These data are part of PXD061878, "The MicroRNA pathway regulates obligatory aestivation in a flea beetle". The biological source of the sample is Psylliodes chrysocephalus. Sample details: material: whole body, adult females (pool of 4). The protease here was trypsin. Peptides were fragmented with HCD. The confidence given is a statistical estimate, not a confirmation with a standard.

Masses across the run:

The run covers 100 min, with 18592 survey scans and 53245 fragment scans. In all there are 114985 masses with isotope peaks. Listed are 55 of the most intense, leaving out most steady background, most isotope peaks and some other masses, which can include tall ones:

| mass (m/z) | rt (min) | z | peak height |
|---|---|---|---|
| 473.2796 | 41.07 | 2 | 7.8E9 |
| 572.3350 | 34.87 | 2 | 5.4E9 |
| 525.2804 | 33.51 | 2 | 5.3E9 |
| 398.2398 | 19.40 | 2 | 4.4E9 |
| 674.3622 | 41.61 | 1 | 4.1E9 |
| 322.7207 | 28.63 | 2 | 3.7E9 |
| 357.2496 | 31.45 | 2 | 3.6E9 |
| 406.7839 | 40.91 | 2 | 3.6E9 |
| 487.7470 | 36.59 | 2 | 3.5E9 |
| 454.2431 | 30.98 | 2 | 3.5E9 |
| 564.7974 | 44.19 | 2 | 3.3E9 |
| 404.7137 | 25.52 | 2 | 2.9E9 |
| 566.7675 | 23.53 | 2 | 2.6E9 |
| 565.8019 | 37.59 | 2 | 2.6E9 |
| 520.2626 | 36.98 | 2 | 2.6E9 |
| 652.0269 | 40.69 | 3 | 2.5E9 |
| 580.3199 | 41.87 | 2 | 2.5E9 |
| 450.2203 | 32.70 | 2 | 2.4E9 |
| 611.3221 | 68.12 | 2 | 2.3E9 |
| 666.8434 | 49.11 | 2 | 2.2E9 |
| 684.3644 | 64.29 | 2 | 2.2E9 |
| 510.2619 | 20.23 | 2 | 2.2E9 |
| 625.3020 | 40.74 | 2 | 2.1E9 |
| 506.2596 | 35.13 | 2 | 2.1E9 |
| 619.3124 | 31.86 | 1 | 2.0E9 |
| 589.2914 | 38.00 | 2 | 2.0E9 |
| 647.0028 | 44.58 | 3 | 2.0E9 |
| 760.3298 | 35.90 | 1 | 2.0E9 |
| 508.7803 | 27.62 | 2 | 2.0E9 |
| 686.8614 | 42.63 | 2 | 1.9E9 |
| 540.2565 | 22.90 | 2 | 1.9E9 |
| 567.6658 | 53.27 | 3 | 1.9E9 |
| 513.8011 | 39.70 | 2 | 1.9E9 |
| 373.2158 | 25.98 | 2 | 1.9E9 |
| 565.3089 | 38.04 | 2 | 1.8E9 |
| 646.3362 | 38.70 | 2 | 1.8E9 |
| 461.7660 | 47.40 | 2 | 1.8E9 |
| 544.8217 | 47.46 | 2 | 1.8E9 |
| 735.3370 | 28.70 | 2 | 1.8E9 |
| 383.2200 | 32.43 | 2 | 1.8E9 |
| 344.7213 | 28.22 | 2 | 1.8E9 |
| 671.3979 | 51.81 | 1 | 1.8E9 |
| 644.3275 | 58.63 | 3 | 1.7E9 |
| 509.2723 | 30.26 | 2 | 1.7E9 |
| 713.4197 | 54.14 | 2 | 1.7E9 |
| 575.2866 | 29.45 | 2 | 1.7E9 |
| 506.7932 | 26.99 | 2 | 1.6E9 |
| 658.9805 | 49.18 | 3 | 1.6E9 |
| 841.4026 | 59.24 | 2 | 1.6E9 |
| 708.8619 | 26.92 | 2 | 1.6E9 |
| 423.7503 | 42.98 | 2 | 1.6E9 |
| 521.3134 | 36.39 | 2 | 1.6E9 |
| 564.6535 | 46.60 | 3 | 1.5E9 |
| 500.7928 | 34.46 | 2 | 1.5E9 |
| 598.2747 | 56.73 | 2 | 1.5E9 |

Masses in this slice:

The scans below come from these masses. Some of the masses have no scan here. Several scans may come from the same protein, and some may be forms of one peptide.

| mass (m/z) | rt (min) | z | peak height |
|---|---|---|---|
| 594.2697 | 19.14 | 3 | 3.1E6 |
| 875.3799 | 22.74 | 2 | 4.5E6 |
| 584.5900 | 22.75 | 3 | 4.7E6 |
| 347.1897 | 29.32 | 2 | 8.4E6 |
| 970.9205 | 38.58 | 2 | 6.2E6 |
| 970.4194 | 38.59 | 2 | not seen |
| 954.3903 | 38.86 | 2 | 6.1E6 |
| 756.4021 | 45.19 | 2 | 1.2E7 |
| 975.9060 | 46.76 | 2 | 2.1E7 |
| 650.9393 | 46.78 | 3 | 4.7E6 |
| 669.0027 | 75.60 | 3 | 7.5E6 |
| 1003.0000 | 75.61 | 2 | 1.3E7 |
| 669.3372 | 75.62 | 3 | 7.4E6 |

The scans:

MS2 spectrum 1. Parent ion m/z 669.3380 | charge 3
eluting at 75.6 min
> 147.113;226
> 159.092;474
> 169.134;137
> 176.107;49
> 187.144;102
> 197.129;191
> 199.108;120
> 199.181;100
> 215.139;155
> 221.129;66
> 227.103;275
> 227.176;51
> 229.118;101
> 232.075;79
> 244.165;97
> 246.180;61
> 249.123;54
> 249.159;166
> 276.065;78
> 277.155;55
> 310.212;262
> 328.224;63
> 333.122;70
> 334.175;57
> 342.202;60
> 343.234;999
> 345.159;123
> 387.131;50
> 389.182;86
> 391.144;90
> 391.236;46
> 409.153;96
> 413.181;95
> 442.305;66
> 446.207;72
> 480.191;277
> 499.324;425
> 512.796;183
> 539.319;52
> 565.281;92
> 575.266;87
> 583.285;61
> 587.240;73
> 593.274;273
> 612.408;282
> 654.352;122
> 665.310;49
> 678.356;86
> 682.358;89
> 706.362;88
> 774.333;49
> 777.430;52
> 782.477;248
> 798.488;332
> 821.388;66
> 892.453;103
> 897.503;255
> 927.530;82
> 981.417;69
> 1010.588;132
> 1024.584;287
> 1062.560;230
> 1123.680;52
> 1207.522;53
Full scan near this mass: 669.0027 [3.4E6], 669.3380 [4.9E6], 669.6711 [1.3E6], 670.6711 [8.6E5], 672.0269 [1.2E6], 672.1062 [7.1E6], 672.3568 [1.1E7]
Explained peaks:
| m/z | ion |
|---|---|
| 147.113 | y1 |
| 246.180 | y2 |
| 343.234 | y3 |
| 442.305 | y4 |
| 499.324 | y5 |
| 612.408 | y6 |
| 798.488 | y7 |
| 927.530 | y8 |
| 1024.584 | y9 |
| 512.796 | y9(2+) |
| 249.123 | b2 |
| 409.153 | b3 |
| 480.191 | b4 |
| 593.274 | b5 |
| 706.362 | b6 |
| 821.388 | b7 |
| 981.417 | b8 |
| 1207.522 | b10 |
| 391.236 | y7-NH3(2+) |
| 391.144 | b3-H2O |
| 575.266 | b5-H2O |
| 221.129 | a2 |
| 565.281 | a5 |
| 169.134 | internal-VP-CO |
| 197.129 | internal-VP |
| 199.108 | internal-PE-CO |
| 199.181 | internal-IL-CO |
| 227.103 | internal-PE |
| 227.176 | internal-IL |
| 229.118 | internal-LD |
| 232.075 | internal-C(+57.02)A |
| 276.065 | internal-DC(+57.02) |
| 333.122 | internal-TC(+57.02)A |
| 342.202 | internal-ILD |
| 345.159 | internal-C(+57.02)AI |
| 387.131 | internal-C(+57.02)PE |
| 413.181 | internal-PEW |
| 446.207 | internal-TC(+57.02)AI |
| 583.285 | internal-PEWLG |
| 682.358 | internal-PEWLGV |
| 159.092 | immonium W |
Candidates, best first:
* FTC(+57.02)AILDC(+57.02)PEWLGVPVK as its M+1 isotope (near certain, 99%)
Source protein: VWFC domain-containing protein (PSYICH_LOCUS3564, A0A9P0G9B8)

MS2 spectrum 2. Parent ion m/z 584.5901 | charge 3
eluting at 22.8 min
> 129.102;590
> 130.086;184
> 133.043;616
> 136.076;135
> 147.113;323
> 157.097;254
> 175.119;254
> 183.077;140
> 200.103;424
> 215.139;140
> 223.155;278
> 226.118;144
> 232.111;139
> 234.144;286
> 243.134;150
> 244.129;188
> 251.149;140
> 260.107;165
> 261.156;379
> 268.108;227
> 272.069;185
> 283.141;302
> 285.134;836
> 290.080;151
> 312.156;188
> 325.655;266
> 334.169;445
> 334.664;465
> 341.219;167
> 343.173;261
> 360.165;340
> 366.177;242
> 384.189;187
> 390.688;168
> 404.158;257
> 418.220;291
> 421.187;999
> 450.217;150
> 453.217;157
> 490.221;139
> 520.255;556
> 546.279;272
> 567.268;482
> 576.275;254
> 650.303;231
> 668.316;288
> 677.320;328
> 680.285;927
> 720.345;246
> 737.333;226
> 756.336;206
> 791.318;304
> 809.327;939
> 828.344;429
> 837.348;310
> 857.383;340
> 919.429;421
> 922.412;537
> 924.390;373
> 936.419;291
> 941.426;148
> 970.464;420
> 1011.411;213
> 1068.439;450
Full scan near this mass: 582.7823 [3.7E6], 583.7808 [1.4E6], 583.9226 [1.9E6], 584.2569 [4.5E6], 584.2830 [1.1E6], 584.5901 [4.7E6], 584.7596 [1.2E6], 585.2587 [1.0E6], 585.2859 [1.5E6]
Explained peaks:
| m/z | ion |
|---|---|
| 147.113 | y1 |
| 261.156 | y2 |
| 421.187 | y3 |
| 520.255 | y4 |
| 680.285 | y5 |
| 809.327 | y6 |
| 922.412 | y7 |
| 285.134 | b2 |
| 567.268 | b5 |
| 668.316 | b6 |
| 334.664 | b6(2+) |
| 828.344 | b7 |
| 941.426 | b8 |
| 129.102 | y1-H2O |
| 130.086 | y1-NH3 |
| 244.129 | y2-NH3 |
| 404.158 | y3-NH3 |
| 791.318 | y6-H2O |
| 650.303 | b6-H2O |
| 325.655 | b6-H2O(2+) |
| 215.139 | internal-LE-CO |
| 232.111 | internal-C(+57.02)V-CO |
| 243.134 | internal-LE |
| 260.107 | internal-C(+57.02)V |
| 272.069 | internal-EC(+57.02)-H2O |
| 283.141 | internal-PAN |
| 290.080 | internal-EC(+57.02) |
| 384.189 | internal-PANT |
| 133.043 | immonium C(cam) |
Candidates, best first:
* FHPANTC(+57.02)LEC(+57.02)VC(+57.02)NK as its M+2 isotope (near certain, 99%)
Source protein: VWFC domain-containing protein (PSYICH_LOCUS3564, A0A9P0G9B8)

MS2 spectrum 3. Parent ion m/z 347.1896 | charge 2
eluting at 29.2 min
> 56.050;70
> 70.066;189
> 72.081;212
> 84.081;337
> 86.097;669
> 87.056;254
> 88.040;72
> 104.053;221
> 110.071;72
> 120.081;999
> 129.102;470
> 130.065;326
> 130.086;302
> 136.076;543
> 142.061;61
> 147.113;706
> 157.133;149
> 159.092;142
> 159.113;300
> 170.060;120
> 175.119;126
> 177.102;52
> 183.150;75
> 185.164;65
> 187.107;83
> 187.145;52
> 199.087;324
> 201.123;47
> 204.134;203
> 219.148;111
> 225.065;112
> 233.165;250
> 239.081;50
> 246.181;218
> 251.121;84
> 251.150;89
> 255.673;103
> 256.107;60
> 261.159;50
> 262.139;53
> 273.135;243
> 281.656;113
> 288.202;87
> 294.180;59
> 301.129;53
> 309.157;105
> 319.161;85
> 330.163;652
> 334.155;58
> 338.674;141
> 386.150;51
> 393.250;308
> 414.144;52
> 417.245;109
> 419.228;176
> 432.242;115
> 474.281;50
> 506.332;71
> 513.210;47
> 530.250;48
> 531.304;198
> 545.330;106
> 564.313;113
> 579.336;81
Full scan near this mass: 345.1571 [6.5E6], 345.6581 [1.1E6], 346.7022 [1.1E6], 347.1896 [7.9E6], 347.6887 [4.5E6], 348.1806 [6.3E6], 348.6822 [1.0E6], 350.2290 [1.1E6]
Explained peaks: no assignments
Candidates, best first: unknown

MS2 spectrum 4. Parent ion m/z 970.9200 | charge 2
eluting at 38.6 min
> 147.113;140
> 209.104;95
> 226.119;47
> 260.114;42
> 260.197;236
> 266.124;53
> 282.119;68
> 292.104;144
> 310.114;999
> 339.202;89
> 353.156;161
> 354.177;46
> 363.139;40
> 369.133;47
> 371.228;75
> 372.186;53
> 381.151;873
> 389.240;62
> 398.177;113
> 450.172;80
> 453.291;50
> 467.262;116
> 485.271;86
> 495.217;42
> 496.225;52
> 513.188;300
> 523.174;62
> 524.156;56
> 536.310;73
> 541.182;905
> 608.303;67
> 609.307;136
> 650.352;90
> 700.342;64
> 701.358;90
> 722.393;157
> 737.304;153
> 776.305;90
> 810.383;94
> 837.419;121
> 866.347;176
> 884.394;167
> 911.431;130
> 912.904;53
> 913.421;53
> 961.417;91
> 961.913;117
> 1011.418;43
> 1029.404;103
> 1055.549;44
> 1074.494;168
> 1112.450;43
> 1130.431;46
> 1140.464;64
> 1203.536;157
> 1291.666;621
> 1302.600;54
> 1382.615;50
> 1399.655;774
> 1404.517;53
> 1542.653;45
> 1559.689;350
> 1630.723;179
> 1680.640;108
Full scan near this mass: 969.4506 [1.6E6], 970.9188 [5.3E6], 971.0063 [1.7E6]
Explained peaks:
| m/z | ion |
|---|---|
| 147.113 | y1 |
| 260.197 | y2 |
| 389.240 | y3 |
| 536.310 | y4 |
| 650.352 | y5 |
| 810.383 | y6 |
| 911.431 | y7 |
| 1074.494 | y8 |
| 1203.536 | y9 |
| 1302.600 | y10 |
| 1399.655 | y11 |
| 1559.689 | y12 |
| 1630.723 | y13 |
| 884.394 | y14(2+) |
| 912.904 | y15(2+) |
| 310.114 | b3 |
| 381.151 | b4 |
| 541.182 | b5 |
| 737.304 | b7 |
| 866.347 | b8 |
| 1029.404 | b9 |
| 776.305 | b13(2+) |
| 1680.640 | b14 |
| 371.228 | y3-H2O |
| 1542.653 | y12-NH3 |
| 292.104 | b3-H2O |
| 363.139 | b4-H2O |
| 523.174 | b5-H2O |
| 1112.450 | b10-H2O |
| 282.119 | a3 |
| 353.156 | a4 |
| 513.188 | a5 |
| 961.417 | precursor-H2O(2+) |
| 961.913 | precursor-NH3(2+) |
| 209.104 | internal-HA |
| 266.124 | internal-GHA |
| 369.133 | internal-HAC(+57.02) |
Candidates, best first:
* DGHAC(+57.02)PVEYTC(+57.02)NFEIK as its M+1 isotope (near certain, 99%)
Source protein: VWFC domain-containing protein (PSYICH_LOCUS3564, A0A9P0G9B8)

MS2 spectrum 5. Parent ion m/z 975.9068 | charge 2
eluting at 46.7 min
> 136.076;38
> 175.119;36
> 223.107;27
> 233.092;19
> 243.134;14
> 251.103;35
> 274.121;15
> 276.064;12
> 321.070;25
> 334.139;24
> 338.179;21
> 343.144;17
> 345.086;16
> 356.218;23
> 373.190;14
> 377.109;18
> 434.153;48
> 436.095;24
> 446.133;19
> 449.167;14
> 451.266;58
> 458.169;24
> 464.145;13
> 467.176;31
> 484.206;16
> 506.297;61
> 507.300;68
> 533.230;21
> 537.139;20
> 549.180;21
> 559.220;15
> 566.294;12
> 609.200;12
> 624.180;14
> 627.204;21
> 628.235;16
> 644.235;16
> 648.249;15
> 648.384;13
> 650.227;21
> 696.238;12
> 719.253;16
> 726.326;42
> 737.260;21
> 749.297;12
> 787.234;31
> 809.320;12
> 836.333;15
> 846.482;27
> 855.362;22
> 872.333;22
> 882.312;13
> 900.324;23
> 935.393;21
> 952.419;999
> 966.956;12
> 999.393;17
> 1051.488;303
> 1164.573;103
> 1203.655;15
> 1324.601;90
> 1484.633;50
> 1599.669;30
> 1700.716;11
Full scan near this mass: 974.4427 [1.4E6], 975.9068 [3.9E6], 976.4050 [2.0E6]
Explained peaks:
| m/z | ion |
|---|---|
| 175.119 | y1 |
| 338.179 | y2 |
| 451.266 | y3 |
| 566.294 | y4 |
| 726.326 | y5 |
| 855.362 | y6 |
| 952.419 | y7 |
| 1051.488 | y8 |
| 1164.573 | y9 |
| 1324.601 | y10 |
| 1484.633 | y11 |
| 1599.669 | y12 |
| 1700.716 | y13 |
| 251.103 | b2 |
| 467.176 | b4 |
| 627.204 | b5 |
| 787.234 | b6 |
| 900.324 | b7 |
| 999.393 | b8 |
| 935.393 | y7-NH3 |
| 233.092 | b2-H2O |
| 334.139 | b3-H2O |
| 449.167 | b4-H2O |
| 609.200 | b5-H2O |
| 882.312 | b7-H2O |
| 223.107 | a2 |
| 872.333 | a7 |
| 274.121 | internal-C(+57.02)I |
| 276.064 | internal-DC(+57.02) |
| 321.070 | internal-C(+57.02)C(+57.02) |
| 373.190 | internal-C(+57.02)IV |
| 434.153 | internal-C(+57.02)C(+57.02)I |
| 436.095 | internal-DC(+57.02)C(+57.02) |
| 464.145 | internal-STDC(+57.02) |
| 537.139 | internal-TDC(+57.02)C(+57.02) |
| 549.180 | internal-DC(+57.02)C(+57.02)I |
| 136.076 | immonium Y |
Candidates, best first:
* YSTDC(+57.02)C(+57.02)IVPEC(+57.02)DLYR (near certain, 99%)
Source protein: Uncharacterized protein (PSYICH_LOCUS6573, A0A9P0CQJ2)

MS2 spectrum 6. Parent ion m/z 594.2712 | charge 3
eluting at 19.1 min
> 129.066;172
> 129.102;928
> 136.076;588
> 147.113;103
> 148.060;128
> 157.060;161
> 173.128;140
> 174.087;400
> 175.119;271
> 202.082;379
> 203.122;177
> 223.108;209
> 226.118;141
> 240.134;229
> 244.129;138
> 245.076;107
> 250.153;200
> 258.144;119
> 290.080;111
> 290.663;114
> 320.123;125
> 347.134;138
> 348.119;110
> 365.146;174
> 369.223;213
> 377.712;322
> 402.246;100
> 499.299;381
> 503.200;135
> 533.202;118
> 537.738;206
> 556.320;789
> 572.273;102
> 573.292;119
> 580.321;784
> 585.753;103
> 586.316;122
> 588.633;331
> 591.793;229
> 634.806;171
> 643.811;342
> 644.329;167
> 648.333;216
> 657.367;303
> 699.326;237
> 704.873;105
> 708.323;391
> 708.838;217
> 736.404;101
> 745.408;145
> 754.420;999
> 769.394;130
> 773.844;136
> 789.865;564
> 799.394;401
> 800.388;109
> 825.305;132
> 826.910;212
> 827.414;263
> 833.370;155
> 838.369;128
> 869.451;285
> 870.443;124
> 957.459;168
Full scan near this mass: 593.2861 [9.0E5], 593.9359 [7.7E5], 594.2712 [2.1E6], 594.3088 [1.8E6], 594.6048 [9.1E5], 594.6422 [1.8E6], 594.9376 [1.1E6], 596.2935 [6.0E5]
Explained peaks: no assignments
Candidates, best first: not identified

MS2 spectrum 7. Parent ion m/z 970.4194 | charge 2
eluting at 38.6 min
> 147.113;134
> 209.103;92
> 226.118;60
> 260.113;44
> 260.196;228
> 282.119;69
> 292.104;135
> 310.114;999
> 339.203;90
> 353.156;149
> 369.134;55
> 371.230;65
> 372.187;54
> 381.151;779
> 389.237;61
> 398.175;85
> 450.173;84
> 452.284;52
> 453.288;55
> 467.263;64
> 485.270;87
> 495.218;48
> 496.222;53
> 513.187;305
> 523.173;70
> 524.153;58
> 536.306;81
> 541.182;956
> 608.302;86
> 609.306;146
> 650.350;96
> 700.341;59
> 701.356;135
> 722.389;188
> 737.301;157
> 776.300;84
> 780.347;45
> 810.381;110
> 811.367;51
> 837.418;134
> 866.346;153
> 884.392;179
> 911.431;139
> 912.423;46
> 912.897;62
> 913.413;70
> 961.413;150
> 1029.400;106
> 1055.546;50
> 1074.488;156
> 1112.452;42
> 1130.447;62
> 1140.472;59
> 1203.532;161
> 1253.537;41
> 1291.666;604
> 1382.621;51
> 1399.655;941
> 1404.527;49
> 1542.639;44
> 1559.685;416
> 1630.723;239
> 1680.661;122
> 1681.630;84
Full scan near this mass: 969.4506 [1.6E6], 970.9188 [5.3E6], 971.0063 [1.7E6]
Explained peaks:
| m/z | ion |
|---|---|
| 147.113 | y1 |
| 260.196 | y2 |
| 389.237 | y3 |
| 536.306 | y4 |
| 650.350 | y5 |
| 810.381 | y6 |
| 911.431 | y7 |
| 1074.488 | y8 |
| 1203.532 | y9 |
| 1399.655 | y11 |
| 1559.685 | y12 |
| 780.347 | y12(2+) |
| 1630.723 | y13 |
| 884.392 | y14(2+) |
| 912.897 | y15(2+) |
| 310.114 | b3 |
| 381.151 | b4 |
| 541.182 | b5 |
| 737.301 | b7 |
| 866.346 | b8 |
| 1029.400 | b9 |
| 1130.447 | b10 |
| 1404.527 | b12 |
| 776.300 | b13(2+) |
| 371.230 | y3-H2O |
| 1382.621 | y11-NH3 |
| 292.104 | b3-H2O |
| 523.173 | b5-H2O |
| 1112.452 | b10-H2O |
| 282.119 | a3 |
| 353.156 | a4 |
| 513.187 | a5 |
| 961.413 | precursor-H2O(2+) |
| 209.103 | internal-HA |
| 369.134 | internal-HAC(+57.02) |
Candidates, best first:
* DGHAC(+57.02)PVEYTC(+57.02)NFEIK (near certain, 99%)
Source protein: VWFC domain-containing protein (PSYICH_LOCUS3564, A0A9P0G9B8)

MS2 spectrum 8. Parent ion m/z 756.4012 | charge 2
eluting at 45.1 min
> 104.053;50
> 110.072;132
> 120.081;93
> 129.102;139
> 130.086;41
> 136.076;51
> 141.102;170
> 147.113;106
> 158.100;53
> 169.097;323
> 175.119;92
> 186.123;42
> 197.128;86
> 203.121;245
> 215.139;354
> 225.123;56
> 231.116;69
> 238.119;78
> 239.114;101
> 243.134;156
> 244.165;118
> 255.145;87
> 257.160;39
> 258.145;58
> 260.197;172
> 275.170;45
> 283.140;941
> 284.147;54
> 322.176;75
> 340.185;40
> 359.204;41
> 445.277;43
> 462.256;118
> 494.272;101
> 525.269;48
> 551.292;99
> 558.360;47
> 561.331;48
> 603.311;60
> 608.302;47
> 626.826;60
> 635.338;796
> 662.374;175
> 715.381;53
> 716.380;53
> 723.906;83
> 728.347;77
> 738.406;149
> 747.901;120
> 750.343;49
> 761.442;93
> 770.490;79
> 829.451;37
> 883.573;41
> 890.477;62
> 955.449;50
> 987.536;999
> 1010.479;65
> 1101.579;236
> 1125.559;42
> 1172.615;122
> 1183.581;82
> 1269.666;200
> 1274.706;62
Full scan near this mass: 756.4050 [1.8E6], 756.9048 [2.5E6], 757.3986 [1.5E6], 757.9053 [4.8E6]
Explained peaks:
| m/z | ion |
|---|---|
| 147.113 | y1 |
| 260.197 | y2 |
| 462.256 | y4 |
| 662.374 | y6 |
| 761.442 | y7 |
| 890.477 | y8 |
| 987.536 | y9 |
| 494.272 | y9(2+) |
| 1101.579 | y10 |
| 551.292 | y10(2+) |
| 1172.615 | y11 |
| 1269.666 | y12 |
| 635.338 | y12(2+) |
| 243.134 | b2 |
| 340.185 | b3 |
| 525.269 | b5 |
| 129.102 | y1-H2O |
| 130.086 | y1-NH3 |
| 626.826 | y12-NH3(2+) |
| 225.123 | b2-H2O |
| 322.176 | b3-H2O |
| 215.139 | a2 |
| 141.102 | internal-PA-CO |
| 169.097 | internal-PA |
| 283.140 | internal-PAN |
| 608.302 | internal-PANPEV |
Candidates, best first:
* ELPANPEVTVSDLK (near certain, 99%)
Source protein: VWFC domain-containing protein (PSYICH_LOCUS3564, A0A9P0G9B8)
Probable second peptide in the scan: HTLC(+57.02)MNVVLGIQK, charge 2, m/z 756.90; its peaks: b2 239.114, y2 275.170, y4 445.277, y5 558.360, b8 955.449, b10 1125.559

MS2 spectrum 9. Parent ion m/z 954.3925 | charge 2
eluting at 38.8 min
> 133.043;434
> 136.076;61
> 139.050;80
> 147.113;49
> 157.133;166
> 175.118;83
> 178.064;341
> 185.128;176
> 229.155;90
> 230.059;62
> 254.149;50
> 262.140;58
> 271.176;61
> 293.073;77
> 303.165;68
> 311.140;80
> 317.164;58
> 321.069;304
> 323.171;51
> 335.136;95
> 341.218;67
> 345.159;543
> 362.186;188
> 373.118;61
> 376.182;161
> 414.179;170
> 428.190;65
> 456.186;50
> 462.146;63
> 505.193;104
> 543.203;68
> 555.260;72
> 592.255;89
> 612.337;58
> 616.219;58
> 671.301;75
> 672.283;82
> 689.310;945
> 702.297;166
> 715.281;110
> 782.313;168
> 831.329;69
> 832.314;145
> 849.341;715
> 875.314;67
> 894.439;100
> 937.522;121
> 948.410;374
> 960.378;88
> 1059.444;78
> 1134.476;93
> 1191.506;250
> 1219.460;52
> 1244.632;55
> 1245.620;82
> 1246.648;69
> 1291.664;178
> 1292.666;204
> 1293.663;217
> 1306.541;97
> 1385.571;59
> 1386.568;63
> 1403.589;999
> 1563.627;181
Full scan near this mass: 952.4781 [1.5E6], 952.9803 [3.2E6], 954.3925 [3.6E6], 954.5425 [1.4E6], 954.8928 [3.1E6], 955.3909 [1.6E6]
Explained peaks:
| m/z | ion |
|---|---|
| 147.113 | y1 |
| 262.140 | y2 |
| 376.182 | y3 |
| 592.255 | y5 |
| 689.310 | y6 |
| 849.341 | y7 |
| 948.410 | y8 |
| 1191.506 | y10 |
| 1306.541 | y11 |
| 1403.589 | y12 |
| 702.297 | y12(2+) |
| 1563.627 | y13 |
| 782.313 | y13(2+) |
| 185.128 | b2 |
| 345.159 | b3 |
| 505.193 | b4 |
| 960.378 | b8 |
| 1059.444 | b9 |
| 1219.460 | b10 |
| 671.301 | y6-H2O |
| 672.283 | y6-NH3 |
| 831.329 | y7-H2O |
| 832.314 | y7-NH3 |
| 1386.568 | y12-NH3 |
| 157.133 | a2 |
| 317.164 | a3 |
| 293.073 | internal-C(+57.02)C(+57.02)-CO |
| 321.069 | internal-C(+57.02)C(+57.02) |
| 373.118 | internal-C(+57.02)PD |
| 456.186 | internal-PDGW |
| 543.203 | internal-PSEND |
| 555.260 | internal-PDGWV |
| 715.281 | internal-PDGWVC(+57.02) |
| 133.043 | immonium C(cam) |
Candidates, best first:
* ALC(+57.02)C(+57.02)PDGWVC(+57.02)PSENDK (near certain, 99%)
Source protein: VWFC domain-containing protein (PSYICH_LOCUS3564, A0A9P0G9B8)

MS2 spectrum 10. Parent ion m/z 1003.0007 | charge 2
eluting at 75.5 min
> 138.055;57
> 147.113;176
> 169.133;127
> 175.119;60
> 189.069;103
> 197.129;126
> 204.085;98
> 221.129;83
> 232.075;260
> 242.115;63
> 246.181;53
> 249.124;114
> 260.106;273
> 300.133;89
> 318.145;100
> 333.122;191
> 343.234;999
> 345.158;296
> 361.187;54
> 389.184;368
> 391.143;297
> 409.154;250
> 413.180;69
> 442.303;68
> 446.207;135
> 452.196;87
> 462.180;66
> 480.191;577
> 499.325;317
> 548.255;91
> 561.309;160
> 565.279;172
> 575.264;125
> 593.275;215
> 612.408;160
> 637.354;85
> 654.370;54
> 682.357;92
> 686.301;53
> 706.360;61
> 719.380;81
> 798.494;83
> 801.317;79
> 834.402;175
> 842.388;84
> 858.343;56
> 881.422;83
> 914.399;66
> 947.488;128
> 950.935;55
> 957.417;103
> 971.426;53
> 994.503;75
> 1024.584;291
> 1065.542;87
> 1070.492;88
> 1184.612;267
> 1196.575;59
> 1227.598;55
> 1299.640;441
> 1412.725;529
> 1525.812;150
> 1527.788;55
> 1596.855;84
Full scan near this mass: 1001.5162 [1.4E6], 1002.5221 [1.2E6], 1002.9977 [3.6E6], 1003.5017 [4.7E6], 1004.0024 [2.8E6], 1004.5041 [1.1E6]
Explained peaks:
| m/z | ion |
|---|---|
| 147.113 | y1 |
| 246.181 | y2 |
| 343.234 | y3 |
| 442.303 | y4 |
| 499.325 | y5 |
| 612.408 | y6 |
| 798.494 | y7 |
| 1024.584 | y9 |
| 1184.612 | y10 |
| 1299.640 | y11 |
| 1412.725 | y12 |
| 1525.812 | y13 |
| 1596.855 | y14 |
| 249.124 | b2 |
| 409.154 | b3 |
| 480.191 | b4 |
| 593.275 | b5 |
| 706.360 | b6 |
| 391.143 | b3-H2O |
| 462.180 | b4-H2O |
| 575.264 | b5-H2O |
| 221.129 | a2 |
| 452.196 | a4 |
| 565.279 | a5 |
| 169.133 | internal-VP-CO |
| 197.129 | internal-VP |
| 232.075 | internal-C(+57.02)A |
| 333.122 | internal-TC(+57.02)A |
| 345.158 | internal-C(+57.02)AI |
| 413.180 | internal-PEW |
| 446.207 | internal-TC(+57.02)AI |
| 682.357 | internal-PEWLGV |
Candidates, best first:
* FTC(+57.02)AILDC(+57.02)PEWLGVPVK (near certain, 99%)
Source protein: VWFC domain-containing protein (PSYICH_LOCUS3564, A0A9P0G9B8)

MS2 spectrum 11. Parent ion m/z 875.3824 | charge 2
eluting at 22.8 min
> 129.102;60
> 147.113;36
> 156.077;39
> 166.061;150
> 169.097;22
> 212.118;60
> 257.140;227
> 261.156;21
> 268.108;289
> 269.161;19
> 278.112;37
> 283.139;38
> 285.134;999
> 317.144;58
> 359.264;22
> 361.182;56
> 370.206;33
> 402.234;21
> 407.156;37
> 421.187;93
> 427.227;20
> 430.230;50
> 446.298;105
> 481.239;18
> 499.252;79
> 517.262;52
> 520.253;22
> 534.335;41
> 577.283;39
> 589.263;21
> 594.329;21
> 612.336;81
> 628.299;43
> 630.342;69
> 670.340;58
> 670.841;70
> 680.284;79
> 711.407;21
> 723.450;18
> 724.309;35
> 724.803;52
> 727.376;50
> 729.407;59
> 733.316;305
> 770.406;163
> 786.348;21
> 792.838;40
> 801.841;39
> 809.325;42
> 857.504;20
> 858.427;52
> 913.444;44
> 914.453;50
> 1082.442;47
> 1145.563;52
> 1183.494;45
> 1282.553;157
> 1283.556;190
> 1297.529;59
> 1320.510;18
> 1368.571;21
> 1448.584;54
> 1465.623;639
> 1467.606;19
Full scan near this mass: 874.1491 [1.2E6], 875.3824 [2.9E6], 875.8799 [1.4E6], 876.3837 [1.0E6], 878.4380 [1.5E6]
Explained peaks:
| m/z | ion |
|---|---|
| 147.113 | y1 |
| 261.156 | y2 |
| 421.187 | y3 |
| 520.253 | y4 |
| 680.284 | y5 |
| 809.325 | y6 |
| 1082.442 | y8 |
| 1183.494 | y9 |
| 1297.529 | y10 |
| 1368.571 | y11 |
| 1465.623 | y12 |
| 733.316 | y12(2+) |
| 801.841 | y13(2+) |
| 285.134 | b2 |
| 129.102 | y1-H2O |
| 1448.584 | y12-NH3 |
| 724.309 | y12-H2O(2+) |
| 724.803 | y12-NH3(2+) |
| 792.838 | y13-H2O(2+) |
| 257.140 | a2 |
| 169.097 | internal-PA |
| 283.139 | internal-PAN |
Candidates, best first:
* FHPANTC(+57.02)LEC(+57.02)VC(+57.02)NK (near certain, 99%)
Source protein: VWFC domain-containing protein (PSYICH_LOCUS3564, A0A9P0G9B8)

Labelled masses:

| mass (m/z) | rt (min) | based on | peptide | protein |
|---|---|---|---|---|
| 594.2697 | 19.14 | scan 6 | unlabelled | - |
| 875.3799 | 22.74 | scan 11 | FHPANTC(+57.02)LEC(+57.02)VC(+57.02)NK | VWFC domain-containing protein (A0A9P0G9B8) |
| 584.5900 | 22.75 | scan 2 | FHPANTC(+57.02)LEC(+57.02)VC(+57.02)NK as its M+2 isotope | VWFC domain-containing protein (A0A9P0G9B8) |
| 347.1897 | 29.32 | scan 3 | unlabelled | - |
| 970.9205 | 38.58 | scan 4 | DGHAC(+57.02)PVEYTC(+57.02)NFEIK as its M+1 isotope | VWFC domain-containing protein (A0A9P0G9B8) |
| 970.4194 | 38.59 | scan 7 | DGHAC(+57.02)PVEYTC(+57.02)NFEIK | VWFC domain-containing protein (A0A9P0G9B8) |
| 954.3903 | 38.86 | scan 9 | ALC(+57.02)C(+57.02)PDGWVC(+57.02)PSENDK | VWFC domain-containing protein (A0A9P0G9B8) |
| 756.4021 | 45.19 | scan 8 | ELPANPEVTVSDLK | VWFC domain-containing protein (A0A9P0G9B8) |
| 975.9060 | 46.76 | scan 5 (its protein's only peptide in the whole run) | YSTDC(+57.02)C(+57.02)IVPEC(+57.02)DLYR | Uncharacterized protein (A0A9P0CQJ2) (rests on one peptide) |
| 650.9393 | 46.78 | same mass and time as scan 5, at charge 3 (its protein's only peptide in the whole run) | YSTDC(+57.02)C(+57.02)IVPEC(+57.02)DLYR | Uncharacterized protein (A0A9P0CQJ2) (rests on one peptide) |
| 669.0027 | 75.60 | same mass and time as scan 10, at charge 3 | FTC(+57.02)AILDC(+57.02)PEWLGVPVK | VWFC domain-containing protein (A0A9P0G9B8) |
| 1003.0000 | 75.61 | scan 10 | FTC(+57.02)AILDC(+57.02)PEWLGVPVK | VWFC domain-containing protein (A0A9P0G9B8) |
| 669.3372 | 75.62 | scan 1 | FTC(+57.02)AILDC(+57.02)PEWLGVPVK as its M+1 isotope | VWFC domain-containing protein (A0A9P0G9B8) |

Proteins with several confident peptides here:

- Scans 1, 2, 4, 7, 8, 9, 10 and 11: 5 peptides of VWFC domain-containing protein (PSYICH_LOCUS3564, A0A9P0G9B8). These scans cover residues 42-57, 95-111, 153-166 and 207-236 of its 301 residues.